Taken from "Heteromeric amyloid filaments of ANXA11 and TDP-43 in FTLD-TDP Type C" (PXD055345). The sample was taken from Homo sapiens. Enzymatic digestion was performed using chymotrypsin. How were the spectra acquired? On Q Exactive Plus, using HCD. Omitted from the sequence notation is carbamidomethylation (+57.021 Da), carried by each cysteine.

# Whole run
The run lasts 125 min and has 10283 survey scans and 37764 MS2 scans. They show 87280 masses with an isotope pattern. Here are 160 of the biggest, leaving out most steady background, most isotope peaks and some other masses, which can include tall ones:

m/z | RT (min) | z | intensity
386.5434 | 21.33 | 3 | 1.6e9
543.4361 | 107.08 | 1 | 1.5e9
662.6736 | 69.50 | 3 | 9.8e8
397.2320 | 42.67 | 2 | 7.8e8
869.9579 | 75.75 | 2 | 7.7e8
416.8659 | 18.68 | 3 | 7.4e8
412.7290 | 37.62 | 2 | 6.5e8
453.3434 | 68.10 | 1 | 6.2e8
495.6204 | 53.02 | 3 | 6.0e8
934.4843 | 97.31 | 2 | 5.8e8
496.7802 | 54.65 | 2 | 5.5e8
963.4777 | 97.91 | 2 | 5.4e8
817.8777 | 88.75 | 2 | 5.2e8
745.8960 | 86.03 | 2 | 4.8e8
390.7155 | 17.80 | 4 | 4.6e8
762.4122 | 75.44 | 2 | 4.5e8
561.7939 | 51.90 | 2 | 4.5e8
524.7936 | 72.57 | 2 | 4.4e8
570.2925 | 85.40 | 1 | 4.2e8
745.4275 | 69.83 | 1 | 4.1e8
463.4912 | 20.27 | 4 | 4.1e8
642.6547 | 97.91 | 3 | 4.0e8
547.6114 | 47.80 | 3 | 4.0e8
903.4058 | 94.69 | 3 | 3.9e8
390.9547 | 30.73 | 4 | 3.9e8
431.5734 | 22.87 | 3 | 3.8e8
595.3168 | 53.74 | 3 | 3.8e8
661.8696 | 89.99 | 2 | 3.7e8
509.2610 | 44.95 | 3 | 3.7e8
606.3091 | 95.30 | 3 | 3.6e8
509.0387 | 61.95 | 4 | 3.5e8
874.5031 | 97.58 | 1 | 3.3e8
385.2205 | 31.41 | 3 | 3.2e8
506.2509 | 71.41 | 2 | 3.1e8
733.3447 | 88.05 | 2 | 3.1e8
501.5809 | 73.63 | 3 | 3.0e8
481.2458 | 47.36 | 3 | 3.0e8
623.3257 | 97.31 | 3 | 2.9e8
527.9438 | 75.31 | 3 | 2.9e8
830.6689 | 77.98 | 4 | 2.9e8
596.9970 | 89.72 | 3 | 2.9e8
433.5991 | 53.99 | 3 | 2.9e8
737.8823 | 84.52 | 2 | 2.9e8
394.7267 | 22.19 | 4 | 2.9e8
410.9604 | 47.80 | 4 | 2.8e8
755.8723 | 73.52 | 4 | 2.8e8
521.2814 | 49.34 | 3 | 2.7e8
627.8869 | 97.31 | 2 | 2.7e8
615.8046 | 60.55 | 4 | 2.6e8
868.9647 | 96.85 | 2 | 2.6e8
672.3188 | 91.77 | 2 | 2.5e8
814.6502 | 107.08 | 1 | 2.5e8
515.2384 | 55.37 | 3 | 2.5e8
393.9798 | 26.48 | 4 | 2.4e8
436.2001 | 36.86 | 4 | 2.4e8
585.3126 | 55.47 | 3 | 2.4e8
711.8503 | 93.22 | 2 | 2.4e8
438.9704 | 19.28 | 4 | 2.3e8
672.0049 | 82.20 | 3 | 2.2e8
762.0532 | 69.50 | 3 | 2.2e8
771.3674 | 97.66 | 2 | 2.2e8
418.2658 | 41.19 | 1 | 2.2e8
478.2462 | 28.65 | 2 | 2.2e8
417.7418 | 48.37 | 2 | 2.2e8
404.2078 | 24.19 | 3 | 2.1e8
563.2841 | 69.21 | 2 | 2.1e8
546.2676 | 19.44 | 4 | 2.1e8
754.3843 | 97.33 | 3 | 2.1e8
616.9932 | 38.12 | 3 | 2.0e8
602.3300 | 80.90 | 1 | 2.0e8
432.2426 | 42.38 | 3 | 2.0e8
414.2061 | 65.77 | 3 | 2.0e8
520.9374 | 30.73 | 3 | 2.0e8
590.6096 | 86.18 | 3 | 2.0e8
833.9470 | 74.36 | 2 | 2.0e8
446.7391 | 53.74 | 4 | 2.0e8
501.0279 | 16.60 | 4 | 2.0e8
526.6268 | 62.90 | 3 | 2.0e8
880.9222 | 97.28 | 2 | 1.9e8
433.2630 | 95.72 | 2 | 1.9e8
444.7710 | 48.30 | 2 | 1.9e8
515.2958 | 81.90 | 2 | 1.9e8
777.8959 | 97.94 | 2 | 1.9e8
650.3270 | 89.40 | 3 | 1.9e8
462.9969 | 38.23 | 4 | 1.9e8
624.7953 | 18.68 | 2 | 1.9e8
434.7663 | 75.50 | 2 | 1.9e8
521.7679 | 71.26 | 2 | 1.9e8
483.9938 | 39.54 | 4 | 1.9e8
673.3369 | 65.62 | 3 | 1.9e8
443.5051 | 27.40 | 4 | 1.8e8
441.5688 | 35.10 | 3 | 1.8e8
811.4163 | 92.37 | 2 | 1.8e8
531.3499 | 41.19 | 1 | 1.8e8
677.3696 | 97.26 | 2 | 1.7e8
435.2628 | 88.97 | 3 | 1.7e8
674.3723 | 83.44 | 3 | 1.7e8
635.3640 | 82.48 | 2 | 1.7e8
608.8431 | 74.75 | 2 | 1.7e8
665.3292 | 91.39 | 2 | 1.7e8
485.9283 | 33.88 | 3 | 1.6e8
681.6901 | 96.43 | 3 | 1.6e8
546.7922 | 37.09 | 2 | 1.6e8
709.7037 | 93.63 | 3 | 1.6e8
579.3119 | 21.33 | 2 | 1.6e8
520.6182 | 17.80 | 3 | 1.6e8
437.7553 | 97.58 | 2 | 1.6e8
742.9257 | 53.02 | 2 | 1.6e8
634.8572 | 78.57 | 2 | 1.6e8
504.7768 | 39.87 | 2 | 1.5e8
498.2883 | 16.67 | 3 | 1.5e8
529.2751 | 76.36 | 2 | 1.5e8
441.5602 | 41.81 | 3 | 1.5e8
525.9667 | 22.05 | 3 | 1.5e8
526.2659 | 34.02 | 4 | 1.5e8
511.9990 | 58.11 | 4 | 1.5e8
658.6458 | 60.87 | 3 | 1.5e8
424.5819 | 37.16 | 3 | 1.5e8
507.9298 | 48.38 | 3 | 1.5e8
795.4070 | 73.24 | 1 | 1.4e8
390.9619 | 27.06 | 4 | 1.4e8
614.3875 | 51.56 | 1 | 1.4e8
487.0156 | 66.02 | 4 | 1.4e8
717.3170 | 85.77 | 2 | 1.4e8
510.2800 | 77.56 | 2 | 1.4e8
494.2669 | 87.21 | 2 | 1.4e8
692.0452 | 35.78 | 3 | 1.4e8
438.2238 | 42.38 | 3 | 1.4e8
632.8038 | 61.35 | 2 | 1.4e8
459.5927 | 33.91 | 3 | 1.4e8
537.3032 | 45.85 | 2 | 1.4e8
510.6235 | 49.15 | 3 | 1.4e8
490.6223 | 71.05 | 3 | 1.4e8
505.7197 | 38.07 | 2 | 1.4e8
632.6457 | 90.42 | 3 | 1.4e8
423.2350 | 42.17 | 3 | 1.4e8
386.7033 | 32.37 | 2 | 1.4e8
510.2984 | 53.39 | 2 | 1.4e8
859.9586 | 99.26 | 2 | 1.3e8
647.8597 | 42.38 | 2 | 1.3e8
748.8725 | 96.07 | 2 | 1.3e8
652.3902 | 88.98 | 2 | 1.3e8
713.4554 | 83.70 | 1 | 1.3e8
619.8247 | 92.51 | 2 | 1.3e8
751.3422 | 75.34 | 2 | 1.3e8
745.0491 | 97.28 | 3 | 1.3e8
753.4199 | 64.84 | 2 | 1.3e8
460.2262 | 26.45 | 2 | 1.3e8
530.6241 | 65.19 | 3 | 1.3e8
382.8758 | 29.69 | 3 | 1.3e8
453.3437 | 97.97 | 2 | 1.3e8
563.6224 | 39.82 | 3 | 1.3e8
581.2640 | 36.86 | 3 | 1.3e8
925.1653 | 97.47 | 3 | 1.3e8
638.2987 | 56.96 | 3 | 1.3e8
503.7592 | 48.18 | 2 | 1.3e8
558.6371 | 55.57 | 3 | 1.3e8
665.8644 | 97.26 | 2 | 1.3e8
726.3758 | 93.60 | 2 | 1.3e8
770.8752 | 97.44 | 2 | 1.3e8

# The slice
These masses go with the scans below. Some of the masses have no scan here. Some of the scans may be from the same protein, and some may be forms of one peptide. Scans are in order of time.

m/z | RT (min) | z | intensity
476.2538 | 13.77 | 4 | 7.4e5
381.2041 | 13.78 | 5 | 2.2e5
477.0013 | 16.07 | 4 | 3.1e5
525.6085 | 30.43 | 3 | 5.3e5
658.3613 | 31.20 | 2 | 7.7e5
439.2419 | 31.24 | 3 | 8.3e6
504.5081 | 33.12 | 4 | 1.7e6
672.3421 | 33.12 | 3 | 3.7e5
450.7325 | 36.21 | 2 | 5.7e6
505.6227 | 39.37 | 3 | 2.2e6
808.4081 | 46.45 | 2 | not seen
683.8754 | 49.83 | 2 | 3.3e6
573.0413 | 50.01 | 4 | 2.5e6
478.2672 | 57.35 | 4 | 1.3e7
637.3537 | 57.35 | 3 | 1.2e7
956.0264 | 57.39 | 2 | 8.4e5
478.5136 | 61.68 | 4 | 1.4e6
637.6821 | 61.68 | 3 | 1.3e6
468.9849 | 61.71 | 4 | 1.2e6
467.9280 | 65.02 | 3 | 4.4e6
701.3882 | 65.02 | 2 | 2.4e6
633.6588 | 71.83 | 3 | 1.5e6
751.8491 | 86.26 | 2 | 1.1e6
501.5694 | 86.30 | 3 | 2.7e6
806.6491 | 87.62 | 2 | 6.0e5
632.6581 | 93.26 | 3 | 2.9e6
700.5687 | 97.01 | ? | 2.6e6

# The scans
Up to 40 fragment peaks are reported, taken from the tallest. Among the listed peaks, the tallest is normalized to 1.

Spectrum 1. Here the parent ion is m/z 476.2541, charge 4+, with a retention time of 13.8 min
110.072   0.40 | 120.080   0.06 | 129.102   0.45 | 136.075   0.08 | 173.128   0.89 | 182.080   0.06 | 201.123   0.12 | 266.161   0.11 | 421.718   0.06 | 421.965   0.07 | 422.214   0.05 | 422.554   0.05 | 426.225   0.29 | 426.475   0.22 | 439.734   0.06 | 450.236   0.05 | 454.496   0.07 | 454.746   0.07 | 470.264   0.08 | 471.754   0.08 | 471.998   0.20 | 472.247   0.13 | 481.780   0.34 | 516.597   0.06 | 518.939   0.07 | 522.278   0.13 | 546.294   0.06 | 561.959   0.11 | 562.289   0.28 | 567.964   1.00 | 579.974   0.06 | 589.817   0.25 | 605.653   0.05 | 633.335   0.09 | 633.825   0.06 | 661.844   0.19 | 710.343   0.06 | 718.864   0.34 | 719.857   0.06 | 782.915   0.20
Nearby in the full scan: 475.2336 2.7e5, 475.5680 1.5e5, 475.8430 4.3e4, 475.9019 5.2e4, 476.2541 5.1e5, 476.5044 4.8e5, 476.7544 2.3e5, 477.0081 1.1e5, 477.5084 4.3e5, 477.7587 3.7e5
First choice: SLHKNGSSEKREVRQF
ID confidence: 0.99
Source protein: Receptor-type tyrosine-protein phosphatase S (PTPRS, Q13332)
Peak assignments:
- 110.072: H immonium
- 120.080: F immonium
- 173.128: a2
- 201.123: b2
- 266.161: int. HK
- 422.554: y10+++
- 426.225: y14++++
- 426.475: y14++++ iso1
- 454.496: y15++++
- 454.746: y15++++ iso1
- 471.754: parent-H2O++++
- 471.998: parent-NH3++++
- 472.247: parent-NH3++++ iso1
- 481.780: y7++
- 522.278: y13+++
- 567.964: y14+++
- 589.817: y9++
- 605.653: y15+++
- 633.335: y10++
- 661.844: y11++
- 718.864: y12++
- 782.915: y13++

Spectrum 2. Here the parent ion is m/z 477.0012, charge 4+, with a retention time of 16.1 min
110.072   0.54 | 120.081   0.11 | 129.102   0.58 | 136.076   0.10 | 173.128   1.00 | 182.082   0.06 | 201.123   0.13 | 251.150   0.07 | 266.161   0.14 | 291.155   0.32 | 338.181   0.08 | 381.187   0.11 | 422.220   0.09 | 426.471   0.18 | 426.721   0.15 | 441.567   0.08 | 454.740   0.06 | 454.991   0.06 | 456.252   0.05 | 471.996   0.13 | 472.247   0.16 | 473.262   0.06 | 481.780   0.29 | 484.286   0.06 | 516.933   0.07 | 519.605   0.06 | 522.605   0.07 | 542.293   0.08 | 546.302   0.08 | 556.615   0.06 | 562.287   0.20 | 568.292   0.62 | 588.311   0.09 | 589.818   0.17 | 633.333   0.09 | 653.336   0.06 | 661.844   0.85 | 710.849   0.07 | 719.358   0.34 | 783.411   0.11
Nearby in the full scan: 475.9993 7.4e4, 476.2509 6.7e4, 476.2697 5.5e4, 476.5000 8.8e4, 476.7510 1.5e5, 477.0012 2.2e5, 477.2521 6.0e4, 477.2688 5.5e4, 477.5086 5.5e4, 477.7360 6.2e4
First choice: SLHKN(+0.98)GSSEKREVRQF via the M+2 peak
ID confidence: 0.90
Source protein: Receptor-type tyrosine-protein phosphatase S (PTPRS, Q13332)
Peak assignments:
- 110.072: H immonium
- 120.081: F immonium
- 173.128: a2
- 201.123: b2
- 251.150: int. LH
- 266.161: int. HK
- 291.155: b5++
- 338.181: b3
- 381.187: int. HKN(+0.98)
- 426.471: y14++++
- 426.721: y14++++ iso1
- 441.567: y11+++
- 454.740: y15++++
- 454.991: y15++++ iso1
- 471.996: parent-H2O++++
- 472.247: parent-NH3++++
- 473.262: y7-NH3++
- 481.780: y7++
- 522.605: y13+++
- 546.302: y8++
- 568.292: y14+++
- 589.818: y9++
- 633.333: y10++
- 653.336: y11-NH3++
- 661.844: y11++
- 710.849: y12-NH3++
- 719.358: y12++
- 783.411: y13++

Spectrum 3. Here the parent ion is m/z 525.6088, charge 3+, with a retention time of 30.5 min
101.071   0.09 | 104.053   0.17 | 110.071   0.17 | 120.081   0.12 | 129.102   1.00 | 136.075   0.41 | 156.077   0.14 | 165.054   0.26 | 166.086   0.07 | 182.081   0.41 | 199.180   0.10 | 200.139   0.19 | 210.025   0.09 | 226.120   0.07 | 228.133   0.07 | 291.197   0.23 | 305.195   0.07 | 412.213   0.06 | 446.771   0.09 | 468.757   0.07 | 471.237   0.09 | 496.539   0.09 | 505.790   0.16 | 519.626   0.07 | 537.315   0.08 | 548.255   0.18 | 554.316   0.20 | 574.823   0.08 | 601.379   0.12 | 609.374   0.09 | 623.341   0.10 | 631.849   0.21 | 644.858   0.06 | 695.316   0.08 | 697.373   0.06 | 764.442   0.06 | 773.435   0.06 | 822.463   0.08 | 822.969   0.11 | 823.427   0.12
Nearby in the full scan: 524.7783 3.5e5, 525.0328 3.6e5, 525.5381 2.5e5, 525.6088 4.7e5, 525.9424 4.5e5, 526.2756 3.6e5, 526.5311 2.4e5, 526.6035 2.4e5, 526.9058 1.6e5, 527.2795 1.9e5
First choice: KRNPLPKNAENMY
ID confidence: 0.90
Source protein: Oxysterol-binding protein 1 (OSBP, P22059)
Peak assignments:
- 104.053: M immonium
- 136.075: Y immonium
- 182.081: y1
- 305.195: b5++
- 574.823: b10++
- 609.374: b5
- 623.341: b11-NH3++
- 631.849: b11++
- 697.373: b12++

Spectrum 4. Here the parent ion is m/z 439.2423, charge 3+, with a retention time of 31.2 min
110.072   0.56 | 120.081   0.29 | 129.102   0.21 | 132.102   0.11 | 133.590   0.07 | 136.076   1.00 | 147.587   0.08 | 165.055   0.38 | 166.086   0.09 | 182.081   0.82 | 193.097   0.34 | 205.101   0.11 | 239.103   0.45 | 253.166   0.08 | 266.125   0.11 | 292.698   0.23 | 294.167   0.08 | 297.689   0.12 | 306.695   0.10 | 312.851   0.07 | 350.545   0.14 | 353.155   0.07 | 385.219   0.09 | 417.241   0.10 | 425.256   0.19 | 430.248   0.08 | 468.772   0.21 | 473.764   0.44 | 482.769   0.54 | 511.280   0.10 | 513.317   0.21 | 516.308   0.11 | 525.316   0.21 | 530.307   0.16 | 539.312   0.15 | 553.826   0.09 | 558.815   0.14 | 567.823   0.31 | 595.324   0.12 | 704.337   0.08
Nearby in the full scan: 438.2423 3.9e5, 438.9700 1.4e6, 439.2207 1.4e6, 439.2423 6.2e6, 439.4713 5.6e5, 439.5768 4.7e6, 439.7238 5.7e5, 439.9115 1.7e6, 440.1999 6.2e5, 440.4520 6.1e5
First choice: IRDKVAGHSLGY
ID confidence: 0.99
Source protein: ELAV-like protein 1 (ELAVL1, Q15717)
Peak assignments:
- 110.072: H immonium
- 136.076: Y immonium
- 182.081: y1
- 239.103: y2
- 253.166: b2-NH3
- 266.125: int. AGH
- 297.689: b5-H2O++
- 306.695: b5++
- 353.155: int. AGHS
- 385.219: b3
- 430.248: b8-H2O++
- 473.764: b9-H2O++
- 482.769: b9++
- 513.317: b4
- 530.307: b10-H2O++
- 539.312: b10++
- 558.815: b11-H2O++
- 567.823: b11++
- 704.337: y7

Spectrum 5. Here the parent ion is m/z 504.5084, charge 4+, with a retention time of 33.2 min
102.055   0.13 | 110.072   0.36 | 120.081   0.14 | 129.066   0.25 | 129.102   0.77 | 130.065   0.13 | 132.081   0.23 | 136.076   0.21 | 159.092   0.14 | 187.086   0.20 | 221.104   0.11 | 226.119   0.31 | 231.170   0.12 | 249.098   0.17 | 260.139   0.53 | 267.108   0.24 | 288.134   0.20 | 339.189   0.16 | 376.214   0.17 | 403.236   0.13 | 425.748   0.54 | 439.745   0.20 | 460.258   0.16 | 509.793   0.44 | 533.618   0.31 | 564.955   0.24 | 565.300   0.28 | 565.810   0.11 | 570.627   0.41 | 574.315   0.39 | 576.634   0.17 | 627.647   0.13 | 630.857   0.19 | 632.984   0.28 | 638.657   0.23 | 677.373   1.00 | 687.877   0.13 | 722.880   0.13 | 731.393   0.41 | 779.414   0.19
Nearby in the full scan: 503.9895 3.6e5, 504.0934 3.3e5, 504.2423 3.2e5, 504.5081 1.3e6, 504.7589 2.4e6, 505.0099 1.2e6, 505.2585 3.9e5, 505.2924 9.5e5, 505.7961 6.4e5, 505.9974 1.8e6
First choice: TWEHSNLEVNKPKNRY
ID confidence: 0.99
Source protein: Receptor-type tyrosine-protein phosphatase S (PTPRS, Q13332) (or a close relative)
Peak assignments:
- 102.055: E immonium
- 110.072: H immonium
- 136.076: Y immonium
- 159.092: W immonium
- 249.098: int. EH-H2O
- 260.139: a2
- 267.108: int. EH
- 288.134: b2
- 339.189: y5++
- 403.236: y6++
- 460.258: y7++
- 509.793: y8++
- 533.618: y13+++
- 574.315: y9++
- 576.634: y14+++
- 630.857: y10++
- 638.657: y15+++
- 677.373: y5
- 687.877: y11++
- 722.880: y12-NH3++
- 731.393: y12++

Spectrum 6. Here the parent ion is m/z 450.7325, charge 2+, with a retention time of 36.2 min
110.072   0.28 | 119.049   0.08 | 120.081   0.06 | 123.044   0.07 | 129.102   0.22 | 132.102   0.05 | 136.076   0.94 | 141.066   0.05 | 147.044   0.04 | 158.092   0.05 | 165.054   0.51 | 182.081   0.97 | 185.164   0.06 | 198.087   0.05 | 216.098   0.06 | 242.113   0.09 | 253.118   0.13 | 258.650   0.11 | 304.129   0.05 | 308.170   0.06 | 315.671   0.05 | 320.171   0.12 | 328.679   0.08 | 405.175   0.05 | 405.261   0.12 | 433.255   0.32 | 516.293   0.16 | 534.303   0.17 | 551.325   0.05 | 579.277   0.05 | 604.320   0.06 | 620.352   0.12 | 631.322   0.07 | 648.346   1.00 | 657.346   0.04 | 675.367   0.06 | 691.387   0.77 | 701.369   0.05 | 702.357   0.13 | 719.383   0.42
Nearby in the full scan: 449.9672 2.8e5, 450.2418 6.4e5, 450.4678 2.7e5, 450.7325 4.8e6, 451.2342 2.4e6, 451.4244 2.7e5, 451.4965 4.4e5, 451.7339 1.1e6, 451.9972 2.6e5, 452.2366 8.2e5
First choice: RYLTNAY
ID confidence: 0.99
Source protein: Chloride intracellular channel protein 4 (CLIC4, Q9Y696)
Peak assignments:
- 136.076: Y immonium
- 182.081: y1
- 198.087: int. TN-H2O
- 216.098: int. TN
- 253.118: y2
- 258.650: b4-H2O++
- 315.671: b5-H2O++
- 320.171: b2
- 405.261: a3
- 433.255: b3
- 516.293: b4-H2O
- 534.303: b4
- 620.352: a5
- 631.322: b5-NH3
- 648.346: b5
- 691.387: a6
- 701.369: b6-H2O
- 702.357: b6-NH3
- 719.383: b6

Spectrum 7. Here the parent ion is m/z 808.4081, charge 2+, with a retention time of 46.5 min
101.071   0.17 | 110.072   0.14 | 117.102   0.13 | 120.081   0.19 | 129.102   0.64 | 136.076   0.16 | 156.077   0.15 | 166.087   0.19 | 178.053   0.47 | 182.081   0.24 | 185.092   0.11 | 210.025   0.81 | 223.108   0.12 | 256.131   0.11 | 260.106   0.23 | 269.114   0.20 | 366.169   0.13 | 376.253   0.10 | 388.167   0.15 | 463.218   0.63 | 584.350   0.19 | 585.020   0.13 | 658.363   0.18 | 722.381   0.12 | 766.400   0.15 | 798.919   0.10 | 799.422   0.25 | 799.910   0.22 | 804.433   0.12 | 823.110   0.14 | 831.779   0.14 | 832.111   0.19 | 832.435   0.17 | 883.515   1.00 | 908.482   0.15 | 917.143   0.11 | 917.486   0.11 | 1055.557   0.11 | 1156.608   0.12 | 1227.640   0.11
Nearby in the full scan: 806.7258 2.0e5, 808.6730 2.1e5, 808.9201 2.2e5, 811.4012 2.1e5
First choice: VCQATGDPKPRVTW via the M+1 peak
ID confidence: 0.90
Source protein: Receptor-type tyrosine-protein phosphatase S (PTPRS, Q13332)
Peak assignments:
- 101.071: Q immonium
- 260.106: b2
- 388.167: b3
- 658.363: y5
- 883.515: y7
- 1055.557: y9
- 1156.608: y10
- 1227.640: y11

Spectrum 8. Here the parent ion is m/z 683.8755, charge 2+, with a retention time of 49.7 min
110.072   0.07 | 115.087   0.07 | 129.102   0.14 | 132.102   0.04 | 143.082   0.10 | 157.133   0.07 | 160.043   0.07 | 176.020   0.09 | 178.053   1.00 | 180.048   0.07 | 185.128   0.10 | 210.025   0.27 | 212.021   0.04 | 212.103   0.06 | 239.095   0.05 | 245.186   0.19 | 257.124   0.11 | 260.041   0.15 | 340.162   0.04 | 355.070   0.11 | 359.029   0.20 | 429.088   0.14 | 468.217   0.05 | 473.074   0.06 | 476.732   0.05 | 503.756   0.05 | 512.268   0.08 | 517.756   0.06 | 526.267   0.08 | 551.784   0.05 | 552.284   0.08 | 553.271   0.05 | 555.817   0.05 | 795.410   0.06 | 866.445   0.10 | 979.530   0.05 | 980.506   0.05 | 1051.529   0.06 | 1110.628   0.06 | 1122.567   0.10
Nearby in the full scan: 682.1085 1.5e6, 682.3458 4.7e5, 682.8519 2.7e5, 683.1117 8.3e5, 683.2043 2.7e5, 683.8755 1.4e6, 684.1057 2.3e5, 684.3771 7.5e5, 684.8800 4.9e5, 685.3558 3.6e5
First choice: AANPNQNKNVALL
ID confidence: 0.99
Source protein: ELAV-like protein 1 (ELAVL1, Q15717)
Peak assignments:
- 115.087: a2
- 132.102: y1
- 143.082: b2
- 245.186: y2
- 257.124: b3
- 340.162: int. PNQ
- 468.217: b5
- 476.732: b9++
- 517.756: b10-NH3++
- 526.267: b10++
- 553.271: b11-NH3++
- 555.817: y10++
- 1051.529: b10
- 1110.628: y10
- 1122.567: b11

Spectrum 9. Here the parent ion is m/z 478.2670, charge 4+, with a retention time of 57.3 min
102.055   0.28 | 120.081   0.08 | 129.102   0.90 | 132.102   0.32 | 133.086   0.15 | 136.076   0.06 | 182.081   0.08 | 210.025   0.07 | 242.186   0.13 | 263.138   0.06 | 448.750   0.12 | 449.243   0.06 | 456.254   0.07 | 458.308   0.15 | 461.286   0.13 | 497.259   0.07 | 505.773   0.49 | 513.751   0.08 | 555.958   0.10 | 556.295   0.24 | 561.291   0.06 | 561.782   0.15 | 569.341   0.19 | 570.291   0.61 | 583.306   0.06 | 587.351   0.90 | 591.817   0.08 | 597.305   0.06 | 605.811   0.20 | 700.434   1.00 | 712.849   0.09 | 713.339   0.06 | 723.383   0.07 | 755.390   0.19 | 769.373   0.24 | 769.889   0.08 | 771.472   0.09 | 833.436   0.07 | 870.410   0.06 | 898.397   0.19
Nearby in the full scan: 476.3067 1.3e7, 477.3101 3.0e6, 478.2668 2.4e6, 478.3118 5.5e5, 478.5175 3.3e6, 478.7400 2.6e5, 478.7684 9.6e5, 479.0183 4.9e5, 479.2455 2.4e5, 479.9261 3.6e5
First choice: IKNSRPEANEALERGLL
ID confidence: 0.98
Source protein: Chloride intracellular channel protein 4 (CLIC4, Q9Y696)
Peak assignments:
- 102.055: E immonium
- 132.102: y1
- 242.186: b2
- 448.750: b8++
- 456.254: int. LERG
- 458.308: y4
- 497.259: b9-NH3++
- 505.773: b9++
- 555.958: b15+++
- 561.291: b10-H2O++
- 561.782: b10-NH3++
- 569.341: y5-H2O
- 570.291: b10++
- 587.351: y5
- 605.811: b11++
- 700.434: y6
- 771.472: y7
- 833.436: b15++

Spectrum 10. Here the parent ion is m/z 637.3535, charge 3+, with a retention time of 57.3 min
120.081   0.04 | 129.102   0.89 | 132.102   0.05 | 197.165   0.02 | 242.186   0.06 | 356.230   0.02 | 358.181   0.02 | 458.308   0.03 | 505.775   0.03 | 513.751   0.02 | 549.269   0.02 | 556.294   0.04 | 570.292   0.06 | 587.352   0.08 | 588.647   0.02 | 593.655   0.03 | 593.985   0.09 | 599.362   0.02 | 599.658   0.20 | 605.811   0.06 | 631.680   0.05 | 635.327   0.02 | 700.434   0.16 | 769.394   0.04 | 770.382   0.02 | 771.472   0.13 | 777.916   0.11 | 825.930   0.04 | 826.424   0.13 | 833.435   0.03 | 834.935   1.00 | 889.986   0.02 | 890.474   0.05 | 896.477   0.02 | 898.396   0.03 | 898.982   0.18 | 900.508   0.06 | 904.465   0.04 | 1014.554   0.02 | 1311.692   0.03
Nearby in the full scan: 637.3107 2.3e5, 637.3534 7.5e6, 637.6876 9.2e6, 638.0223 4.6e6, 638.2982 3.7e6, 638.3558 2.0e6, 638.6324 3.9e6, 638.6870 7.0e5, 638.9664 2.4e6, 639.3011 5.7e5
Same neutral mass as scan 9, at another charge and at about the same time. Recurring here: that scan's b10++, b11++, b15++, y1, y4, y5, y6 and y7.
First choice: IKNSRPEANEALERGLL
ID confidence: 0.99
Source protein: Chloride intracellular channel protein 4 (CLIC4, Q9Y696)
Peak assignments:
- 132.102: y1
- 242.186: b2
- 356.230: b3
- 358.181: int. NSR
- 458.308: y4
- 505.775: b9++
- 570.292: b10++
- 587.352: y5
- 599.362: b5
- 599.658: y16+++
- 605.811: b11++
- 631.680: parent-NH3+++
- 700.434: y6
- 769.394: y14-NH3++
- 771.472: y7
- 777.916: y14++
- 825.930: y15-H2O++
- 826.424: y15-NH3++
- 833.435: b15++
- 834.935: y15++
- 889.986: b16++
- 890.474: y16-NH3++
- 898.982: y16++
- 900.508: y8
- 1014.554: y9
- 1311.692: y12

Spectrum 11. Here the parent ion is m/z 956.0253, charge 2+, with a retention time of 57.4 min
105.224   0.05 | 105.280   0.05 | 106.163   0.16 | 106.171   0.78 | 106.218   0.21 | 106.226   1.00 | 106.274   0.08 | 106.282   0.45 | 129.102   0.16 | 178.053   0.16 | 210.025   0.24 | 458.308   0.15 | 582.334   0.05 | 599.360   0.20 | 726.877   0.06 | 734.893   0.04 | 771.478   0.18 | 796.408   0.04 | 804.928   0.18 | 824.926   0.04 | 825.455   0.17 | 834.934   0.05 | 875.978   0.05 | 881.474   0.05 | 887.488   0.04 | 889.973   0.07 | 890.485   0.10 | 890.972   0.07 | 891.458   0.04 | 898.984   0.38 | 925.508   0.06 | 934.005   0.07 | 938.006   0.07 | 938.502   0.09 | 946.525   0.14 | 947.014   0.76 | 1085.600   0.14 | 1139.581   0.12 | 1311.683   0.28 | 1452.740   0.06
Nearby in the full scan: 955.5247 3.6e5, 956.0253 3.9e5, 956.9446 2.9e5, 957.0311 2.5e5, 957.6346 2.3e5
First choice: IKNSRPEANEALERGLL via the M+1 peak
ID confidence: 0.99
Source protein: Chloride intracellular channel protein 4 (CLIC4, Q9Y696)
Peak assignments:
- 458.308: y4
- 582.334: b5-NH3
- 599.360: b5
- 726.877: b13++
- 771.478: y7
- 796.408: b14-NH3++
- 804.928: b14++
- 824.926: b15-NH3++
- 825.455: b7
- 834.934: y15++
- 881.474: b16-NH3++
- 889.973: b16++
- 898.984: y16++
- 946.525: parent-H2O++
- 947.014: parent-NH3++
- 1085.600: y10
- 1139.581: b10
- 1311.683: y12
- 1452.740: b13

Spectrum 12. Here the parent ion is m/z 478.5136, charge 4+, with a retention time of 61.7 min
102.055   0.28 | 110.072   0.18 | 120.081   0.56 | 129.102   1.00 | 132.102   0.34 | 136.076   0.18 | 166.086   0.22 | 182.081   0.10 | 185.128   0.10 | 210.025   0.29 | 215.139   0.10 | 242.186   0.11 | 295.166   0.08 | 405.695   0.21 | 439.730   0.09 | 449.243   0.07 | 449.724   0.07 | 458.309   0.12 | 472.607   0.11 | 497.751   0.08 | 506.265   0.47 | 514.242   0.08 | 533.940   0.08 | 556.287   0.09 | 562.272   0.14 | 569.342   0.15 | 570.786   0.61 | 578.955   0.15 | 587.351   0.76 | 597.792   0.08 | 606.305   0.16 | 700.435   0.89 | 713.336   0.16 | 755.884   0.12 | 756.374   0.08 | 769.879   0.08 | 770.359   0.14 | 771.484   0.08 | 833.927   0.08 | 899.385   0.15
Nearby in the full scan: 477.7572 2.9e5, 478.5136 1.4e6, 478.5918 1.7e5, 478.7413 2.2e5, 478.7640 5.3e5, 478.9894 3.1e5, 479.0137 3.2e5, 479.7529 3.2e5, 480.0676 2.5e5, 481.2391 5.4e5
Compared with scan 9, the neutral mass is about 0.99 Da heavier. Recurring here: that scan's b2, y1, y4, y5 and y6. Moved by the same mass, divided by the ion's charge: that scan's b8++ to 449.243, b9++ to 506.265, b10++ to 570.786, b11++ to 606.305, b15++ to 833.927.
First choice: IKN(+0.98)SRPEANEALERGLL
ID confidence: 0.80
Close rivals: IKNSRPEAN(+0.98)EALERGLL (0.10)
These differ only in where the modification sits.
Source protein: Chloride intracellular channel protein 4 (CLIC4, Q9Y696)
Peak assignments, assuming the first:
- 102.055: E immonium
- 132.102: y1
- 185.128: int. AL
- 242.186: b2
- 449.243: b8++
- 458.309: y4
- 497.751: b9-NH3++
- 506.265: b9++
- 556.287: b15+++
- 562.272: b10-NH3++
- 569.342: y5-H2O
- 570.786: b10++
- 587.351: y5
- 597.792: b11-NH3++
- 606.305: b11++
- 700.435: y6
- 833.927: b15++

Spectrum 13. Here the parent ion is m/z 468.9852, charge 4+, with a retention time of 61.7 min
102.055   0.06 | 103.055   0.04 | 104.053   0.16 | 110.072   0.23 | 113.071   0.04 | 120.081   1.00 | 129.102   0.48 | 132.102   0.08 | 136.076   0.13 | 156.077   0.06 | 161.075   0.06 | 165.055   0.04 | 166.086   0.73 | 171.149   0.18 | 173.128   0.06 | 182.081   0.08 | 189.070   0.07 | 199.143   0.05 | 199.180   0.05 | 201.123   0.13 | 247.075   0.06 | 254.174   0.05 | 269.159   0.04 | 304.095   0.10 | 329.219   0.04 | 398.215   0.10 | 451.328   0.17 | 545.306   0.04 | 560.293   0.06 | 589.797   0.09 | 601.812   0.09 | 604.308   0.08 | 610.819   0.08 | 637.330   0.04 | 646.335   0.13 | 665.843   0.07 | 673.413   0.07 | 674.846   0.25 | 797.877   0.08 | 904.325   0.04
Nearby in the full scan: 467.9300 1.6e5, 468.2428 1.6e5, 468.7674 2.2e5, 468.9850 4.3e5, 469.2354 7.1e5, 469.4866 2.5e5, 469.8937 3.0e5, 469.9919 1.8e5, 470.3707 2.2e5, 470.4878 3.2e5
First choice: KLSPKHPESN(+0.98)TAGMDIF
ID confidence: 0.85
Source protein: Chloride intracellular channel protein 4 (CLIC4, Q9Y696)
Peak assignments:
- 102.055: E immonium
- 104.053: M immonium
- 110.072: H immonium
- 120.081: F immonium
- 161.075: int. GM-CO
- 166.086: y1
- 173.128: int. LS-CO
- 189.070: int. GM
- 201.123: int. LS
- 247.075: int. MD
- 304.095: int. GMD
- 329.219: b3
- 560.293: b10++
- 601.812: b11-H2O++
- 610.819: b11++
- 637.330: b12-H2O++
- 646.335: b12++
- 665.843: b13-H2O++
- 673.413: b6-H2O
- 674.846: b13++
- 797.877: b15++

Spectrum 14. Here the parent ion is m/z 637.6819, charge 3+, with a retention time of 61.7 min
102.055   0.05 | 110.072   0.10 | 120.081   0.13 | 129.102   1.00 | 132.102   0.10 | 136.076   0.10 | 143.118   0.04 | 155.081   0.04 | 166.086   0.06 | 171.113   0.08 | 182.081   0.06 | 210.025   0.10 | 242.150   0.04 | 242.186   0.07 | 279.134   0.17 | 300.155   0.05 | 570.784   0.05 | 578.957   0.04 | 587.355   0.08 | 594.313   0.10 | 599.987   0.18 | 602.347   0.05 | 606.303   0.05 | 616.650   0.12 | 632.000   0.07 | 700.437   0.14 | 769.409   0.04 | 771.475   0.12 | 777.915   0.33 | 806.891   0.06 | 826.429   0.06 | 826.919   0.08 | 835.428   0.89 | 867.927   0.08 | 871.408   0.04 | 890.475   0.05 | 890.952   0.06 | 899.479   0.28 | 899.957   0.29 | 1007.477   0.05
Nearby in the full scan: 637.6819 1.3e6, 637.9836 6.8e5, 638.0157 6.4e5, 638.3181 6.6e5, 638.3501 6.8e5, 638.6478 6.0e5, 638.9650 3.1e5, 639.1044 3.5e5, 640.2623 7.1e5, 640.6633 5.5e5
Against scan 9, the neutral mass is about 0.98 Da heavier. The peaks in common include that scan's b2, y1, y5, y6 and y7. Shifted by that mass, divided by the ion's charge: scan 9's b10++ to 570.784, b11++ to 606.303.
First choice: IKN(+0.98)SRPEANEALERGLL
ID confidence: 0.98
Source protein: Chloride intracellular channel protein 4 (CLIC4, Q9Y696)
Peak assignments:
- 102.055: E immonium
- 132.102: y1
- 143.118: int. GL-CO
- 171.113: int. GL
- 242.186: b2
- 570.784: b10++
- 587.355: y5
- 599.987: y16+++
- 606.303: b11++
- 632.000: parent-NH3+++
- 700.437: y6
- 769.409: y14-NH3++
- 771.475: y7
- 777.915: y14++
- 826.429: b7
- 826.919: y15-NH3++
- 835.428: y15++
- 890.475: b16++
- 890.952: y16-NH3++
- 899.479: y16++

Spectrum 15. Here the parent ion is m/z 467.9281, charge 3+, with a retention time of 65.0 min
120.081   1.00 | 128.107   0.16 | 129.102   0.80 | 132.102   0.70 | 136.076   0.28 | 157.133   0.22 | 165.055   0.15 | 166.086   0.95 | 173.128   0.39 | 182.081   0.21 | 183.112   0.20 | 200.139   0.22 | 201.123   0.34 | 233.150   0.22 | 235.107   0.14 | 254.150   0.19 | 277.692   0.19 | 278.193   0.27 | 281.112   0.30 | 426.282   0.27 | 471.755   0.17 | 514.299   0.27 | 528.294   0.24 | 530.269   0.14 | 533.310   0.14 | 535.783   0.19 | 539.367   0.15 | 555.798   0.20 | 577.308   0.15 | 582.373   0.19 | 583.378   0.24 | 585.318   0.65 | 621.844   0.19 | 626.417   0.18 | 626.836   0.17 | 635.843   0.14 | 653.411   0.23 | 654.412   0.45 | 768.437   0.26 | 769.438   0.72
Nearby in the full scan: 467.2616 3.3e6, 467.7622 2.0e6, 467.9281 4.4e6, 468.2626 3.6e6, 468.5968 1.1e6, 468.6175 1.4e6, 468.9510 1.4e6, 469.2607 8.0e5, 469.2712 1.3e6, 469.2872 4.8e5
First choice: VTAKDAERAINTL
ID confidence: 0.90
Source protein: ELAV-like protein 1 (ELAVL1, Q15717)
Peak assignments:
- 132.102: y1
- 173.128: a2
- 183.112: b2-H2O
- 201.123: b2
- 233.150: y2
- 254.150: b3-H2O
- 471.755: b9++
- 528.294: b10++
- 585.318: b11++
- 626.836: b12-H2O++
- 635.843: b12++

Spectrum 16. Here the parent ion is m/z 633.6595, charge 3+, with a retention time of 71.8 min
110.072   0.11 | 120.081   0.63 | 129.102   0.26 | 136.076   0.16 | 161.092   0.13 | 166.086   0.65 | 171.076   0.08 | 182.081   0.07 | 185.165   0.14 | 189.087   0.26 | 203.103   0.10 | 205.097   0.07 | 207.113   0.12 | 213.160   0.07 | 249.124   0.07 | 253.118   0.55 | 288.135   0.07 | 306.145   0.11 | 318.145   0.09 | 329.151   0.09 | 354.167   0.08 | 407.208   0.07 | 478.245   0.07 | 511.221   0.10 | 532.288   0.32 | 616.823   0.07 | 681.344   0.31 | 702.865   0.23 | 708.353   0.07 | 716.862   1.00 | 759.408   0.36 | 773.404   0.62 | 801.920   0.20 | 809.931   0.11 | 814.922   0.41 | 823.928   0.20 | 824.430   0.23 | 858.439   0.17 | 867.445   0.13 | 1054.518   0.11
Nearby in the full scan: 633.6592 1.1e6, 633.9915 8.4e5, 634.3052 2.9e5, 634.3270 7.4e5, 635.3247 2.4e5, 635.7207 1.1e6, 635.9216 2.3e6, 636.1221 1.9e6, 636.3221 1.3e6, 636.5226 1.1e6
First choice: IRFDKRSEAEEAITSF
ID confidence: 0.90
Source protein: ELAV-like protein 1 (ELAVL1, Q15717)
Peak assignments:
- 120.081: F immonium
- 161.092: int. TS-CO
- 166.086: y1
- 171.076: int. TS-H2O
- 189.087: int. TS
- 253.118: y2
- 354.167: y3
- 532.288: b4
- 616.823: b10++
- 681.344: b11++
- 708.353: b12-NH3++
- 716.862: b12++
- 773.404: b13++
- 814.922: b14-H2O++
- 823.928: b14++
- 824.430: b14++ iso1
- 858.439: b15-H2O++
- 867.445: b15++

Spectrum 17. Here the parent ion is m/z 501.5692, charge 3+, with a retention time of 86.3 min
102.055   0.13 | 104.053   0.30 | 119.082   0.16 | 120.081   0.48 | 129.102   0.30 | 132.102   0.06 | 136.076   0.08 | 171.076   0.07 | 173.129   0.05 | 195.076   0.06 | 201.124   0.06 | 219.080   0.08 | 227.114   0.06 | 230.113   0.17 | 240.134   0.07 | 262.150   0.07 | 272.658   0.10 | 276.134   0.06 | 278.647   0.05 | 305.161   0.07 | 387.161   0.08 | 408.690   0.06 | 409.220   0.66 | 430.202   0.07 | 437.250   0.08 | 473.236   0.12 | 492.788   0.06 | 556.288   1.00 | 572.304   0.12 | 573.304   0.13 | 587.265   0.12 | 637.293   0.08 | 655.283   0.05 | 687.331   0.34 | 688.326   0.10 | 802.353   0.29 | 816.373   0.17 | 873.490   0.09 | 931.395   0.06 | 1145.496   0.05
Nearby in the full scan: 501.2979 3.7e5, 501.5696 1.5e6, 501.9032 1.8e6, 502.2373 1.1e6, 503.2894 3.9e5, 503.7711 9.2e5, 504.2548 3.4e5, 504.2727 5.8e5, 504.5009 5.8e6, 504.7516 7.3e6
First choice: TQKDVEDMFSRF
ID confidence: 0.99
Source protein: ELAV-like protein 1 (ELAVL1, Q15717)
Peak assignments:
- 102.055: E immonium
- 104.053: M immonium
- 120.081: F immonium
- 230.113: b2
- 278.647: y4++
- 305.161: y2-NH3
- 408.690: b7++
- 409.220: y3
- 473.236: b4
- 556.288: y4
- 572.304: b5
- 637.293: y10++
- 687.331: y5
- 802.353: y6
- 816.373: b7
- 931.395: y7
- 1145.496: y9

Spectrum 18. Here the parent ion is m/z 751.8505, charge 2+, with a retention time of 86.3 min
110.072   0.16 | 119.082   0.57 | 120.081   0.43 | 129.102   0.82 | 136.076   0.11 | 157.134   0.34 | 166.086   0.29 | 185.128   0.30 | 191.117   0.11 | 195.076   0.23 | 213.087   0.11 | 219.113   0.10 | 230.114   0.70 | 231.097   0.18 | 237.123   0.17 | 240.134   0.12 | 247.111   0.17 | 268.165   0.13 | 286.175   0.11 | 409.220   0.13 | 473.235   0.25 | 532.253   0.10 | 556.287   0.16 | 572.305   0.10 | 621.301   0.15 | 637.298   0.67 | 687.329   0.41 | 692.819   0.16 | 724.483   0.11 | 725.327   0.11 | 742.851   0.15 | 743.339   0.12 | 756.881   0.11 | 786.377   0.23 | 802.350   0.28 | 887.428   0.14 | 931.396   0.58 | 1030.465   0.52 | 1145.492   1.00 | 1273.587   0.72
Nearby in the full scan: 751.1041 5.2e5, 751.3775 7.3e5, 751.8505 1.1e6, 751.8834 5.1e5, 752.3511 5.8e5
The same neutral mass as scan 17, in a different charge state and at about the same time. Recurring here: scan 17's b5, y3, y4, y5, y6, y7, y9 and y10++.
First choice: TQKDVEDMFSRF
ID confidence: 0.99
Source protein: ELAV-like protein 1 (ELAVL1, Q15717)
Peak assignments:
- 120.081: F immonium
- 166.086: y1
- 213.087: b2-NH3
- 230.114: b2
- 409.220: y3
- 473.235: b4
- 556.287: y4
- 572.305: b5
- 637.298: y10++
- 687.329: y5
- 692.819: y11-NH3++
- 742.851: parent-H2O++
- 743.339: parent-NH3++
- 802.350: y6
- 931.396: y7
- 1030.465: y8
- 1145.492: y9
- 1273.587: y10

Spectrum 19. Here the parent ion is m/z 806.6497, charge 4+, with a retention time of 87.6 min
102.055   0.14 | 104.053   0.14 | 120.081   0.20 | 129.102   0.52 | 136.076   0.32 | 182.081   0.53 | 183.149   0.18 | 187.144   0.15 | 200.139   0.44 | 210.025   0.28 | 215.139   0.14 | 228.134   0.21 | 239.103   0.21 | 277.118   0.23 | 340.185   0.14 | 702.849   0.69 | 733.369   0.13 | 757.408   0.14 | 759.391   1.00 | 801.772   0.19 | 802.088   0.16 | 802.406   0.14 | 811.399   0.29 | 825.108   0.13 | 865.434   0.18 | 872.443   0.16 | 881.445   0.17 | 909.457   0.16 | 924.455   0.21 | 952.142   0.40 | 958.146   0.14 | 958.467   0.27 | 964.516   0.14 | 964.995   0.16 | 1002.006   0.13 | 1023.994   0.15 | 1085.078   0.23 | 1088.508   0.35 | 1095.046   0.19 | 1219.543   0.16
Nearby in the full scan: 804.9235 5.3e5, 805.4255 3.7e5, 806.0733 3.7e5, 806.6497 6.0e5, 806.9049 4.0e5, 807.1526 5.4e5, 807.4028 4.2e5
First choice: RIETRVSSSCLDLPDSTEEKGAPIETLGY
ID confidence: 0.90
Source protein: Regulation of nuclear pre-mRNA domain-containing protein 2 (RPRD2, Q5VT52)
Peak assignments:
- 102.055: E immonium
- 136.076: Y immonium
- 182.081: y1
- 187.144: int. TL-CO
- 215.139: int. TL
- 239.103: y2
- 340.185: int. PIE
- 702.849: b12++
- 759.391: b13++
- 811.399: b22+++
- 865.434: b15++
- 881.445: b24+++
- 924.455: b25+++
- 958.146: b26+++
- 1023.994: b18++
- 1088.508: b19++

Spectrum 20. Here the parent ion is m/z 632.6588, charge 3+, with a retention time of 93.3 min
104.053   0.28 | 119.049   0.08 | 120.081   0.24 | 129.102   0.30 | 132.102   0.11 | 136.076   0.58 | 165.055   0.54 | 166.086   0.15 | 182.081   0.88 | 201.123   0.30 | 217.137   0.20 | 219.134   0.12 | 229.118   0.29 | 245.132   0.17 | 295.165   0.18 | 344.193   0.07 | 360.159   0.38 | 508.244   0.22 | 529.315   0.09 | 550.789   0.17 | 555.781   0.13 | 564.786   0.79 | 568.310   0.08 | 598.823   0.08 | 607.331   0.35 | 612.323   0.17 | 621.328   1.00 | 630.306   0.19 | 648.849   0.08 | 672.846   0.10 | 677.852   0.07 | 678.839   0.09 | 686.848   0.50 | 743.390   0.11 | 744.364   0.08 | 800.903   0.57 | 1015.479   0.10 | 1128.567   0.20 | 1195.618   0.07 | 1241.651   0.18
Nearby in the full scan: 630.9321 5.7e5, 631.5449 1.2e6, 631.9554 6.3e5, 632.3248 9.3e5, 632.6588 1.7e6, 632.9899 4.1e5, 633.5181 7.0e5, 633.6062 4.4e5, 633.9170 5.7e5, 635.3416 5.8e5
First choice: unknown

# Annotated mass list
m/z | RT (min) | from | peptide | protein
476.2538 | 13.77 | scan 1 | SLHKNGSSEKREVRQF | PTPRS
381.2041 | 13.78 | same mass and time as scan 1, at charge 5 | SLHKNGSSEKREVRQF | PTPRS
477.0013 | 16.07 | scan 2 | SLHKN(+0.98)GSSEKREVRQF via the M+2 peak | PTPRS
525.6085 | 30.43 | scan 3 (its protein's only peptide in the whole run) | KRNPLPKNAENMY | OSBP (rests on one peptide)
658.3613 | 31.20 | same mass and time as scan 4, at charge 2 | IRDKVAGHSLGY | ELAVL1
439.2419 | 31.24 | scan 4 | IRDKVAGHSLGY | ELAVL1
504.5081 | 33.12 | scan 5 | TWEHSNLEVNKPKNRY | PTPRS (or a close relative)
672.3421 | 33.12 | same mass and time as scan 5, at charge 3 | TWEHSNLEVNKPKNRY | PTPRS (or a close relative)
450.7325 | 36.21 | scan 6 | RYLTNAY | CLIC4
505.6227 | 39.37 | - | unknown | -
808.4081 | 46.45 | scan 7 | VCQATGDPKPRVTW via the M+1 peak | PTPRS
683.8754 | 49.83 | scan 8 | AANPNQNKNVALL | ELAVL1
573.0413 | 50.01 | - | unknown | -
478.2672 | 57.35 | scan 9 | IKNSRPEANEALERGLL | CLIC4
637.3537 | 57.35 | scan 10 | IKNSRPEANEALERGLL | CLIC4
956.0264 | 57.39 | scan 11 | IKNSRPEANEALERGLL via the M+1 peak | CLIC4
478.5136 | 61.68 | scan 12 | IKN(+0.98)SRPEANEALERGLL (site uncertain) | CLIC4
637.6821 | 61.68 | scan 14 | IKN(+0.98)SRPEANEALERGLL | CLIC4
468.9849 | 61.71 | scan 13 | KLSPKHPESN(+0.98)TAGMDIF | CLIC4
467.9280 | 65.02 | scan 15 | VTAKDAERAINTL | ELAVL1
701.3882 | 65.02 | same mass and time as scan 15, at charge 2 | VTAKDAERAINTL | ELAVL1
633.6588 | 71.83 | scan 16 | IRFDKRSEAEEAITSF | ELAVL1
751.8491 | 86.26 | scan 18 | TQKDVEDMFSRF | ELAVL1
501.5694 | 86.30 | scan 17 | TQKDVEDMFSRF | ELAVL1
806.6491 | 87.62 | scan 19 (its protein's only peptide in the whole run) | RIETRVSSSCLDLPDSTEEKGAPIETLGY | RPRD2 (rests on one peptide)
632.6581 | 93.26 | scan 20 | unknown | -
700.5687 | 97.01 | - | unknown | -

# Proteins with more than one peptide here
- Scans 1, 2, 5 and 7: 3 peptides of Receptor-type tyrosine-protein phosphatase S (PTPRS, Q13332). These scans cover residues 53-66, 1407-1422 and 1535-1550 of its 1948 residues. 1 of the peptides could also come from a close relative.
- Scans 4, 8, 15, 16, 17 and 18: 5 peptides of ELAV-like protein 1 (ELAVL1, Q15717). These scans cover residues 52-63, 69-81, 118-129, 152-167 and 184-196 of its 326 residues.
- Scans 6, 9, 10, 11, 12, 13 and 14: 3 peptides of Chloride intracellular channel protein 4 (CLIC4, Q9Y696). These scans cover residues 106-122, 129-145 and 219-225 of its 253 residues.